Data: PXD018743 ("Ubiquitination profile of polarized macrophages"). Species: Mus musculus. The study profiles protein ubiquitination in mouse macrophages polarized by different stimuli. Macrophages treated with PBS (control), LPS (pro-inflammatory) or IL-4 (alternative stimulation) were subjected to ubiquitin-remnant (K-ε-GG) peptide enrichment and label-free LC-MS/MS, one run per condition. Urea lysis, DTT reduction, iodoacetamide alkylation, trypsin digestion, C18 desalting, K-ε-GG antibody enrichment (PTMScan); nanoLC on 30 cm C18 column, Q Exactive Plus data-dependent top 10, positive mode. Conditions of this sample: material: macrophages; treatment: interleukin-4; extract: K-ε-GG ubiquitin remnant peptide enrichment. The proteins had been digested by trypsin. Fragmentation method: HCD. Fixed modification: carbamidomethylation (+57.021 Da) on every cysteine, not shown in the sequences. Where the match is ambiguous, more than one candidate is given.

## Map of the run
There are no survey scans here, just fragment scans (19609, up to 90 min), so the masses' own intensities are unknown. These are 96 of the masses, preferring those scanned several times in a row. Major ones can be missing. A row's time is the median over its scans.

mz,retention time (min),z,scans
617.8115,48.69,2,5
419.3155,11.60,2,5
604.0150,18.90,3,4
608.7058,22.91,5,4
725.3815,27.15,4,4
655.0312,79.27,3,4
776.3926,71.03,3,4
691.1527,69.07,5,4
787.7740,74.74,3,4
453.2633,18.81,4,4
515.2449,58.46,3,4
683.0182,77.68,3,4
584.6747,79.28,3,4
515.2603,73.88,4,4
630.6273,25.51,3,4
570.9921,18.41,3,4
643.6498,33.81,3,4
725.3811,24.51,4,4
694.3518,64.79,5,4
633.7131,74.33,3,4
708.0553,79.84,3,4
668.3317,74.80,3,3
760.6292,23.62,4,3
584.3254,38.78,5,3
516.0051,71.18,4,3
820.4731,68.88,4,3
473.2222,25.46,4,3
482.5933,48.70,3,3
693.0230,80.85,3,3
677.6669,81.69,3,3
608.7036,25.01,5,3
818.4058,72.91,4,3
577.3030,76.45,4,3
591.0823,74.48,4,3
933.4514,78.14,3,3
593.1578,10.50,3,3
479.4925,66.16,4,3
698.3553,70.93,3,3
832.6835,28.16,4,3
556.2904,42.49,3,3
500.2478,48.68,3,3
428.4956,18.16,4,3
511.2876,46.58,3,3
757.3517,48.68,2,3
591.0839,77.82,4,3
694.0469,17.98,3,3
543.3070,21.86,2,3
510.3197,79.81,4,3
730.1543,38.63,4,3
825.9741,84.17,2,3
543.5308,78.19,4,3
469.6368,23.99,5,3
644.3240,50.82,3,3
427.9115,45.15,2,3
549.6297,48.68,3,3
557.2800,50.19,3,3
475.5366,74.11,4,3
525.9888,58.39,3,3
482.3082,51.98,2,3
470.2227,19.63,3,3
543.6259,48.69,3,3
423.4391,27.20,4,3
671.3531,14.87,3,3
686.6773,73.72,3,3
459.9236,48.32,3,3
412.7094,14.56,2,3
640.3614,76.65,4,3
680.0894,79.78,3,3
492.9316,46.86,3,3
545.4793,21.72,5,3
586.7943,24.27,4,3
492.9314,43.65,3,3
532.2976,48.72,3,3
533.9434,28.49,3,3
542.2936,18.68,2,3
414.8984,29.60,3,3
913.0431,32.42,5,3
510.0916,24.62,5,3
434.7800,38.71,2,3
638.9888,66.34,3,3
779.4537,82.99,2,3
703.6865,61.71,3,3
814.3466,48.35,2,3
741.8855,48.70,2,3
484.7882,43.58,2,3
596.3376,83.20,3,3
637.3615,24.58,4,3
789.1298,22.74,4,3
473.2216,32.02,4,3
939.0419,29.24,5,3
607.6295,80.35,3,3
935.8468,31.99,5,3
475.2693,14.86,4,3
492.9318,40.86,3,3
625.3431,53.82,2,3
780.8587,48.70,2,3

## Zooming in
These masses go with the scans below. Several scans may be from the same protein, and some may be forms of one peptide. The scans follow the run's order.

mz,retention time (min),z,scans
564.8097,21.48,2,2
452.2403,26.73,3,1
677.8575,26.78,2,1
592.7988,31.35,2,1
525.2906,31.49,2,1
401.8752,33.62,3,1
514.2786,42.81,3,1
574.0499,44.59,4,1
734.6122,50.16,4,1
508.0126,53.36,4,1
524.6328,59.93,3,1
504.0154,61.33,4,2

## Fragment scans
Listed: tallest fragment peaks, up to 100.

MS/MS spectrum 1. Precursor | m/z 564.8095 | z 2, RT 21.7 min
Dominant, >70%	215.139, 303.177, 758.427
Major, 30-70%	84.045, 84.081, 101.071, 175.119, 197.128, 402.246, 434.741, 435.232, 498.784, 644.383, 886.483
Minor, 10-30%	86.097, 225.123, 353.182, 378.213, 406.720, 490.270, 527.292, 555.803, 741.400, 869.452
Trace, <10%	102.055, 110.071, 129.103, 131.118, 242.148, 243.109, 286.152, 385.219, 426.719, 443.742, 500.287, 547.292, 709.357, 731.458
Plausible peptides:
- ELQNK(+114.04)VQR - 0.99
Protein: Cyclic AMP-responsive element-binding protein 3 (Creb3, Q61817)
Matched peaks:
ion	m/z
y1	175.12
y2	303.18
y3	402.25
y4	644.38
y5	758.43
y6	886.48
y6²⁺	443.74
y7²⁺	500.29
y2-NH3	286.15
y3-NH3	385.22
y5-NH3	741.40
y6-NH3	869.45
y6-NH3²⁺	435.23
b2-H2O	225.12
b3-H2O	353.18
b5-H2O	709.36
a1	102.06
a2	215.14
parent-H2O²⁺	555.80
LQ internal	242.15
QN internal	243.11
immonium E-H2O	84.05
immonium L/I	86.10
immonium Q	101.07

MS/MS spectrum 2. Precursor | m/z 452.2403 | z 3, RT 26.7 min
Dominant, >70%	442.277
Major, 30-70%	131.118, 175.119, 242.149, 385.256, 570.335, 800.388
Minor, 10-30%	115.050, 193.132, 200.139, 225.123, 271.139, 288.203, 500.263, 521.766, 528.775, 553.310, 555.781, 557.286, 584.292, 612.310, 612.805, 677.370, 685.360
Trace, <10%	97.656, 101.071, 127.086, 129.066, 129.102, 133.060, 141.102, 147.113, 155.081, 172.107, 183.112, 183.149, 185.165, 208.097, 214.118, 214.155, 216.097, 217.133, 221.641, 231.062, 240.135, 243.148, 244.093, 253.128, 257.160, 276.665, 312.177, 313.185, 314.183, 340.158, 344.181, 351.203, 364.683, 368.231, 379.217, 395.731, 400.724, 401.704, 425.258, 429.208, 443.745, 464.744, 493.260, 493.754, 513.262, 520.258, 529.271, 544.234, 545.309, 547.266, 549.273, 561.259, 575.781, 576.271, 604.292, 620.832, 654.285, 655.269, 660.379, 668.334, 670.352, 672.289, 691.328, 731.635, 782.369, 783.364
Plausible peptides:
- LQAK(+114.04)DDQGPIR - 0.99
Protein: N-terminal kinase-like protein (Scyl1, Q9EQC5)
Matched peaks:
ion	m/z
y1	175.12
y2	288.20
y3	385.26
y3²⁺	193.13
y4	442.28
y4²⁺	221.64
y5	570.34
y6	685.36
y7	800.39
y8²⁺	521.77
y9²⁺	557.29
b2	242.15
b3	313.19
b5	670.35
y3-NH3	368.23
y5-NH3	553.31
y6-NH3	668.33
y7-NH3	783.36
y10-H2O²⁺	612.31
y10-NH3²⁺	612.81
b2-NH3	225.12
a2	214.16
GP-CO internal	127.09
GP internal	155.08
DQ-CO internal	216.10
DD internal	231.06
DQ internal	244.09
AK(+114.04) internal	314.18
AK(+114.04)D internal	429.21
AK(+114.04)DD internal	544.23
immonium Q	101.07

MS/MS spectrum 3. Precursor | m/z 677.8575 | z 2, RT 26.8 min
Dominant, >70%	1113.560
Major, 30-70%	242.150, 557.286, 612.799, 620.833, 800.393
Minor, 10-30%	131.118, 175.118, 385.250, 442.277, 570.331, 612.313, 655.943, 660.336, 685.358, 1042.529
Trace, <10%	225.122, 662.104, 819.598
Same neutral mass as scan 2, at another charge and at about the same time. The peaks in common include that scan's b2, y1, y3, y4, y5, y6, y7 and y9²⁺.
Plausible peptides:
- LQAK(+114.04)DDQGPIR - 0.99
Protein: N-terminal kinase-like protein (Scyl1, Q9EQC5)
Matched peaks:
ion	m/z
y1	175.12
y3	385.25
y4	442.28
y5	570.33
y6	685.36
y7	800.39
y8	1042.53
y9	1113.56
y9²⁺	557.29
b2	242.15
y10-H2O²⁺	612.31
y10-NH3²⁺	612.80
b2-NH3	225.12

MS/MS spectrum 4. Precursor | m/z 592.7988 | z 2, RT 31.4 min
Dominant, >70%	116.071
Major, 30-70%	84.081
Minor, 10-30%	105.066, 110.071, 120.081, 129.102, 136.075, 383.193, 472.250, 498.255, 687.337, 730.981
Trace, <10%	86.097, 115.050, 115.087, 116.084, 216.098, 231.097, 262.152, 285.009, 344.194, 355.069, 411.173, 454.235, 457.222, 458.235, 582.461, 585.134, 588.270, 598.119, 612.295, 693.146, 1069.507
Plausible peptides:
- SQK(+114.04)TGAPLGDP - 0.99
Protein: Probable ribonuclease ZC3H12D (Zc3h12d, Q8BIY3)
Matched peaks:
ion	m/z
y1	116.07
y2	231.10
y5	498.26
b2	216.10
b3	458.24
b6	687.34
y4-H2O	383.19
K(+114.04)T internal	344.19
QK(+114.04)T internal	472.25
immonium L/I	86.10

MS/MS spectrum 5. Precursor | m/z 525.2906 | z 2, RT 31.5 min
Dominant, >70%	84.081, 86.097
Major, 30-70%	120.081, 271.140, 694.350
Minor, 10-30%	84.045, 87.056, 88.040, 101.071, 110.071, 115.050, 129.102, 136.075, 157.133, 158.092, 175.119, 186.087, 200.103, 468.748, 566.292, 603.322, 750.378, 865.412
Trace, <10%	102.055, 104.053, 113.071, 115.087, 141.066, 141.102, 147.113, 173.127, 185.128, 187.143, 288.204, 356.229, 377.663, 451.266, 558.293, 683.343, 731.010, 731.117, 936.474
Plausible peptides:
- LK(+114.04)QDYLR - 0.98
Protein: Ubiquitin-conjugating enzyme E2 J2 (Ube2j2, Q6P073)
Matched peaks:
ion	m/z
y1	175.12
y2	288.20
y3	451.27
y4	566.29
y5	694.35
y6²⁺	468.75
b2	356.23
y1-NH3	158.09
immonium Q-NH3	84.05
immonium L/I	86.10
immonium D	88.04
immonium Q	101.07
immonium Y	136.08

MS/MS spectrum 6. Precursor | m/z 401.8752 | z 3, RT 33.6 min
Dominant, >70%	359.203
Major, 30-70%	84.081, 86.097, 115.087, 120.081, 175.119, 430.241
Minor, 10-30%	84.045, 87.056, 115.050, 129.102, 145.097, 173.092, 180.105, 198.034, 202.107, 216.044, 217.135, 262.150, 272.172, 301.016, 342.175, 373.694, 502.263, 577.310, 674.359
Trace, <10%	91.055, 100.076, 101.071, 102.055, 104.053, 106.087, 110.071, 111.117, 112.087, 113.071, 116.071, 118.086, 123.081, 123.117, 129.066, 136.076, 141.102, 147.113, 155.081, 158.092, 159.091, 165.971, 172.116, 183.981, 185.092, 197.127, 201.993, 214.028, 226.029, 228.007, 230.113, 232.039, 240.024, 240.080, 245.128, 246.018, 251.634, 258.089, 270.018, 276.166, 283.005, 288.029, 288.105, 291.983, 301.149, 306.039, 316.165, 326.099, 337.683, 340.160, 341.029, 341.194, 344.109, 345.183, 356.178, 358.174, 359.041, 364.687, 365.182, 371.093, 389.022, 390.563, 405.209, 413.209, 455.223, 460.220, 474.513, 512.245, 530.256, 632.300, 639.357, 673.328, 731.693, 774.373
Plausible peptides:
- ATK(+114.04)DPFAPSR - 0.99
Protein: N-terminal kinase-like protein (Scyl1, Q9EQC5)
Matched peaks:
ion	m/z
y1	175.12
y2	262.15
y3	359.20
y3²⁺	180.11
y4	430.24
y5	577.31
y6	674.36
y6²⁺	337.68
b2	173.09
b4	530.26
b6	774.37
y1-NH3	158.09
y2-NH3	245.13
y3-H2O	341.19
y3-NH3	342.18
y4-NH3	413.21
b2-H2O	155.08
b4-H2O	512.25
a2	145.10
a4	502.26
PS internal	185.09
PFA internal	316.17
K(+114.04)D internal	358.17
K(+114.04)DP internal	455.22
immonium R-NH3	112.09
immonium F	120.08

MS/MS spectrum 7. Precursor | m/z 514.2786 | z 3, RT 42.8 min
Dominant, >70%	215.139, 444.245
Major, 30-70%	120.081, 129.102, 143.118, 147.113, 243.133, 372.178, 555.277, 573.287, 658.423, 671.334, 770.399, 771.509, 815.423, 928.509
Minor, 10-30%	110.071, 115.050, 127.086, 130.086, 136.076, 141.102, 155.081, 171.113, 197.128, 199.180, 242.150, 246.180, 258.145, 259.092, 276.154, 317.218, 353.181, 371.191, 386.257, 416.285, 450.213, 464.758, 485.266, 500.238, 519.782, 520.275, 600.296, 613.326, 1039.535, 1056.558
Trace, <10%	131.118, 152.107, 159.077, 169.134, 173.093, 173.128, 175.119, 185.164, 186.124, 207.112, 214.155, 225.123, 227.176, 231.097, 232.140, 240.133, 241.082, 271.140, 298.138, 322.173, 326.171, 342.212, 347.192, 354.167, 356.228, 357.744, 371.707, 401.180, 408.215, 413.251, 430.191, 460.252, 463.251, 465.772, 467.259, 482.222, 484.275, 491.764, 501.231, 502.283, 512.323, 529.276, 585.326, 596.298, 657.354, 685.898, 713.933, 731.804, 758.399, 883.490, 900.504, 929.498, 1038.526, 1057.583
Plausible peptides:
- LEEIQIK(+114.04)EPAEK - 0.99
Protein: N-terminal kinase-like protein (Scyl1, Q9EQC5)
Matched peaks:
ion	m/z
y1	147.11
y2	276.15
y3	347.19
y4	444.25
y5	573.29
y6	815.42
y6²⁺	408.22
y7	928.51
y7²⁺	464.76
y8	1056.56
y9²⁺	585.33
b2	243.13
b3	372.18
b4	485.27
b5	613.33
y1-H2O	129.10
y1-NH3	130.09
y2-H2O	258.15
y5-H2O	555.28
y8-NH3	1039.54
y8-H2O²⁺	519.78
y8-NH3²⁺	520.28
b2-H2O	225.12
b3-H2O	354.17
b5-NH3	596.30
a2	215.14
IQ-CO internal	214.16
EE-CO internal	231.10
EE-H2O internal	241.08
IQ internal	242.15
EE internal	259.09
EPA internal	298.14
EIQ-H2O internal	353.18
IK(+114.04) internal	356.23
EIQ internal	371.19
EIQI internal	484.28

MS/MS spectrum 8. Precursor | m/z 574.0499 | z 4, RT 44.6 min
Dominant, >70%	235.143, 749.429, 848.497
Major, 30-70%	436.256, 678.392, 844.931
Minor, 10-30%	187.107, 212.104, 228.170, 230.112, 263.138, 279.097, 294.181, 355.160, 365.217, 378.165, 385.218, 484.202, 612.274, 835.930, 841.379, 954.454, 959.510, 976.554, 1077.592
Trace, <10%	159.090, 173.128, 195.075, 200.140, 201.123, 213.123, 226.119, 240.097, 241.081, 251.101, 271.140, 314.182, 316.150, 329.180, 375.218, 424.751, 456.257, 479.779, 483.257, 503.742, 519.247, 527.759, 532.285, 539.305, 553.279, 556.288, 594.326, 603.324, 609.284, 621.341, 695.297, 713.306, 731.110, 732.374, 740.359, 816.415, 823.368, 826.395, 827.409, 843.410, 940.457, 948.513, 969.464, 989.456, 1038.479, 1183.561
Plausible peptides:
- VYDVKPGAEEQTQVAK(+114.04)AAFK - 0.99
Protein: N-terminal kinase-like protein (Scyl1, Q9EQC5)
Matched peaks:
ion	m/z
y2	294.18
y3	365.22
y4	436.26
y5	678.39
y6	749.43
y6²⁺	375.22
y7	848.50
y7²⁺	424.75
y8	976.55
y9²⁺	539.31
y12²⁺	732.37
y15²⁺	844.93
b2	263.14
b3	378.17
y10-H2O²⁺	594.33
y15-H2O²⁺	835.93
a2	235.14
QT-H2O internal	212.10
PGA internal	226.12
VK internal	228.17
QT internal	230.11
YD-CO internal	251.10
YD internal	279.10
AK(+114.04) internal	314.18
TQV internal	329.18
PGAE internal	355.16
AK(+114.04)A internal	385.22
AK(+114.04)AA internal	456.26
PGAEE internal	484.20
K(+114.04)AAF internal	532.29

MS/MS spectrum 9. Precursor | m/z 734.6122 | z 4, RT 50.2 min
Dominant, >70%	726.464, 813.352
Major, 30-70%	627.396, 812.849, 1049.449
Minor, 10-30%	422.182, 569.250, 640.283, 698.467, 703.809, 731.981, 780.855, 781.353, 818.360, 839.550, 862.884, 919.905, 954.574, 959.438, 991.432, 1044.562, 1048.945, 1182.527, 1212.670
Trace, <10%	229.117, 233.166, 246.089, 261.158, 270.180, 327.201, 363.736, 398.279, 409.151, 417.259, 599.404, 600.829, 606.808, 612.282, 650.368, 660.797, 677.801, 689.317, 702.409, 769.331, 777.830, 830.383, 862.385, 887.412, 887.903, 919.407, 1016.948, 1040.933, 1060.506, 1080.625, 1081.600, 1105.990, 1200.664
Plausible peptides:
- FLRPIVIDGSNVAM(+15.99)SHGNK(+114.04)EAFSCR - 0.99
Protein: a variant or close relative of Probable ribonuclease ZC3H12D (Zc3h12d, Q8BIY3)
Matched peaks:
ion	m/z
y3	422.18
y4	569.25
y5	640.28
y6	769.33
y9	1182.53
y11²⁺	703.81
y13²⁺	812.85
y14²⁺	862.39
y15²⁺	919.41
y17²⁺	991.43
y18²⁺	1048.95
b2	261.16
b3	417.26
b5	627.40
b6	726.46
b6²⁺	363.74
b7	839.55
b8	954.57
b11	1212.67
y13-CH4SO²⁺	780.86
y14-CH4SO²⁺	830.38
y15-CH4SO²⁺	887.41
y17-CH4SO²⁺	959.44
y18-CH4SO²⁺	1016.95
b10-H2O	1080.63
b10-NH3	1081.60
a2	233.17
a5	599.40
a6	698.47
ID internal	229.12
y13-CH4SO²⁺ iso1	781.35
y13²⁺ iso1	813.35
y15²⁺ iso1	919.91
y18²⁺ iso1	1049.45

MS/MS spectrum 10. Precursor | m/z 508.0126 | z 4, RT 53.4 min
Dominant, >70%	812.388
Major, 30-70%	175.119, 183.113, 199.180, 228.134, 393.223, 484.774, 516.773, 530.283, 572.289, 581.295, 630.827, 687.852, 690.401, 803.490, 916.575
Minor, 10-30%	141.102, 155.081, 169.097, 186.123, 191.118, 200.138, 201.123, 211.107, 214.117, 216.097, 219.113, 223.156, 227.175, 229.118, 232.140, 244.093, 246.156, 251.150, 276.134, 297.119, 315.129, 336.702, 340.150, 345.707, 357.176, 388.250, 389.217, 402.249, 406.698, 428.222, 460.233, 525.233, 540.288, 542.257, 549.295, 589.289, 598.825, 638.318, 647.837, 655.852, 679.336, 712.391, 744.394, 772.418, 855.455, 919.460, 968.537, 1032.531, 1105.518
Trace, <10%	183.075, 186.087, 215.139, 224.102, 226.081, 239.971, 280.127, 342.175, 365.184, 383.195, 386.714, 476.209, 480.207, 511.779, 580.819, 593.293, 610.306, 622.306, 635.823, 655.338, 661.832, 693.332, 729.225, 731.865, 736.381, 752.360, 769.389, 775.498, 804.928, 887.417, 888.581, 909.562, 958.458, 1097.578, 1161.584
Plausible peptides:
- LNEANLNVELM(+15.99)K(+114.04)HFAR - 0.99
Protein: N-terminal kinase-like protein (Scyl1, Q9EQC5)
Matched peaks:
ion	m/z
y1	175.12
y2	246.16
y3	393.22
y4	530.28
y5	772.42
y5²⁺	386.71
y6	919.46
y6²⁺	460.23
y7	1032.53
y7²⁺	516.77
y8	1161.58
y8²⁺	581.30
y9²⁺	630.83
y10²⁺	687.85
y11²⁺	744.39
b2	228.13
b3	357.18
b5	542.26
b6	655.34
b7	769.39
y6-CH4SO	855.46
y7-CH4SO	968.54
y7-CH4SO²⁺	484.77
y8-CH4SO	1097.58
y8-CH4SO²⁺	549.30
y8-H2O²⁺	572.29
y9-CH4SO²⁺	598.83
y10-CH4SO²⁺	655.85
y10-NH3²⁺	679.34
y11-CH4SO²⁺	712.39
b2-NH3	211.11
b3-NH3	340.15
b5-NH3	525.23
b6-NH3	638.32
b7-NH3	752.36
a2	200.14
NEA-H2O internal	297.12
NEA internal	315.13
NLN internal	342.18

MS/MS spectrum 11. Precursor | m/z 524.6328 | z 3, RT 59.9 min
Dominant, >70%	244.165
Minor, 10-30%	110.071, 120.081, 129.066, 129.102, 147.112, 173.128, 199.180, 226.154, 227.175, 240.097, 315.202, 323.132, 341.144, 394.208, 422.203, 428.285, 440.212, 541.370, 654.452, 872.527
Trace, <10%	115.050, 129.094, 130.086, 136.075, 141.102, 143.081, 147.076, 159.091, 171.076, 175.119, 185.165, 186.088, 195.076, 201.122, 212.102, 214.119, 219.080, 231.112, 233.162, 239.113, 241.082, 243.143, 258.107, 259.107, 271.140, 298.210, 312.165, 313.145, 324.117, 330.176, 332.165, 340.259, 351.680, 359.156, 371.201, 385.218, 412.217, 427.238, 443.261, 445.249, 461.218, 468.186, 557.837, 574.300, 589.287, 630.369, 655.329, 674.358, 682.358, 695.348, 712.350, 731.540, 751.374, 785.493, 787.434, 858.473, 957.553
Plausible peptides:
- EQTVK(+114.04)SMLLLAPK - 0.99
Protein: N-terminal kinase-like protein (Scyl1, Q9EQC5)
Matched peaks:
ion	m/z
y1	147.11
y2	244.17
y3	315.20
y4	428.29
y5	541.37
y6	654.45
y7	785.49
y8	872.53
y9²⁺	557.84
b2	258.11
b3	359.16
y1-H2O	129.10
y1-NH3	130.09
y2-H2O	226.15
b2-H2O	240.10
b2-NH3	241.08
b3-H2O	341.14
b4-H2O	440.21
TV-CO internal	173.13
LL-CO internal	199.18
TV internal	201.12
SM internal	219.08
LL internal	227.18
LLA internal	298.21
K(+114.04)S-H2O internal	312.17
K(+114.04)S internal	330.18
SML internal	332.17
LLL internal	340.26
TVK(+114.04) internal	443.26
SMLL internal	445.25
K(+114.04)SM internal	461.22
K(+114.04)SML internal	574.30

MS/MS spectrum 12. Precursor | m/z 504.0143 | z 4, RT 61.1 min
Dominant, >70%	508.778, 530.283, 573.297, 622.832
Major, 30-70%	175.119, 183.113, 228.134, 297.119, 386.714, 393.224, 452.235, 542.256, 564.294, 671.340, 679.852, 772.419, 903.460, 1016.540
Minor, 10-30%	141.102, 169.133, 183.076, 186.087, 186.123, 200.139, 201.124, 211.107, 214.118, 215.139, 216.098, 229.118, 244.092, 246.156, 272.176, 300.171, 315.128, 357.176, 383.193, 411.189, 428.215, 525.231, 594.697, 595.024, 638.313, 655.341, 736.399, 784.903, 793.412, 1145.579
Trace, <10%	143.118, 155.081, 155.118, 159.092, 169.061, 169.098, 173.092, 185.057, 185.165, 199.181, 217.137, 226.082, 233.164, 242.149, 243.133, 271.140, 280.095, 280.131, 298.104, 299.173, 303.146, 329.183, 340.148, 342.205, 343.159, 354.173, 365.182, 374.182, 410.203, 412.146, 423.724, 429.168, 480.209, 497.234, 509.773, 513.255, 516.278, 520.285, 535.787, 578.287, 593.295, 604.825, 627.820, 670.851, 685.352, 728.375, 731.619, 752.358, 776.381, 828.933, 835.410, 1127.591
Compared with scan 10, this peptide measures about 15.99 Da lighter. Shared peaks include scan 10's b5, b6, y1, y2, y3, y4, y5 and y5²⁺. Moved by the same mass, divided by the ion's charge: scan 10's y6 to 903.46, y6²⁺ to 452.24, y7 to 1016.54, y7²⁺ to 508.78, y8 to 1145.58.
Plausible peptides:
- LNEANLNVELMK(+114.04)HFAR - 0.99
Protein: N-terminal kinase-like protein (Scyl1, Q9EQC5)
Matched peaks:
ion	m/z
y1	175.12
y2	246.16
y3	393.22
y4	530.28
y5	772.42
y5²⁺	386.71
y6	903.46
y6²⁺	452.24
y7	1016.54
y7²⁺	508.78
y8	1145.58
y8²⁺	573.30
y9²⁺	622.83
y10²⁺	679.85
y11²⁺	736.40
y12²⁺	793.41
y13²⁺	828.93
b2	228.13
b3	357.18
b4	428.22
b5	542.26
b6	655.34
y4-NH3	513.26
y8-H2O²⁺	564.29
y10-H2O²⁺	670.85
y10-NH3²⁺	671.34
y12-NH3²⁺	784.90
b2-NH3	211.11
b3-NH3	340.15
b4-H2O	410.20
b4-NH3	411.19
b5-NH3	525.23
b6-NH3	638.31
b7-NH3	752.36
a2	200.14
a3	329.18
AN internal	186.09
NV-CO internal	186.12
VE-CO internal	201.12
NV internal	214.12
EL-CO internal	215.14
NE-CO internal	216.10
NE-H2O internal	226.08
VE internal	229.12
EL internal	243.13
NE internal	244.09
NEA-H2O internal	297.12
ANL internal	299.17
NEA internal	315.13
VEL internal	342.21
NVE internal	343.16

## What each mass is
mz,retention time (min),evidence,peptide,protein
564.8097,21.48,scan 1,ELQNK(+114.04)VQR,Creb3
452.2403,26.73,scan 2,LQAK(+114.04)DDQGPIR,Scyl1
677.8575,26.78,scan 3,LQAK(+114.04)DDQGPIR,Scyl1
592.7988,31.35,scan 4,SQK(+114.04)TGAPLGDP,Zc3h12d
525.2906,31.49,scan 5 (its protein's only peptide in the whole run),LK(+114.04)QDYLR,Ube2j2 (rests on one peptide)
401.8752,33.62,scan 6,ATK(+114.04)DPFAPSR,Scyl1
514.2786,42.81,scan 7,LEEIQIK(+114.04)EPAEK,Scyl1
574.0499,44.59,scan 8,VYDVKPGAEEQTQVAK(+114.04)AAFK,Scyl1
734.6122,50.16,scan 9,FLRPIVIDGSNVAM(+15.99)SHGNK(+114.04)EAFSCR,a variant or close relative of Zc3h12d
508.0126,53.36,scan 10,LNEANLNVELM(+15.99)K(+114.04)HFAR,Scyl1
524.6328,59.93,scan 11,EQTVK(+114.04)SMLLLAPK,Scyl1
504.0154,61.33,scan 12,LNEANLNVELMK(+114.04)HFAR,Scyl1

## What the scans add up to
- Scans 2, 3, 6, 7, 8, 10, 11 and 12: 6 peptides of N-terminal kinase-like protein (Scyl1, Q9EQC5). These scans cover residues 47-66, 279-290, 406-445 and 475-484 of its 806 residues.
- Scans 4 and 9: 2 peptides of Probable ribonuclease ZC3H12D (Zc3h12d, Q8BIY3) or of its close relatives.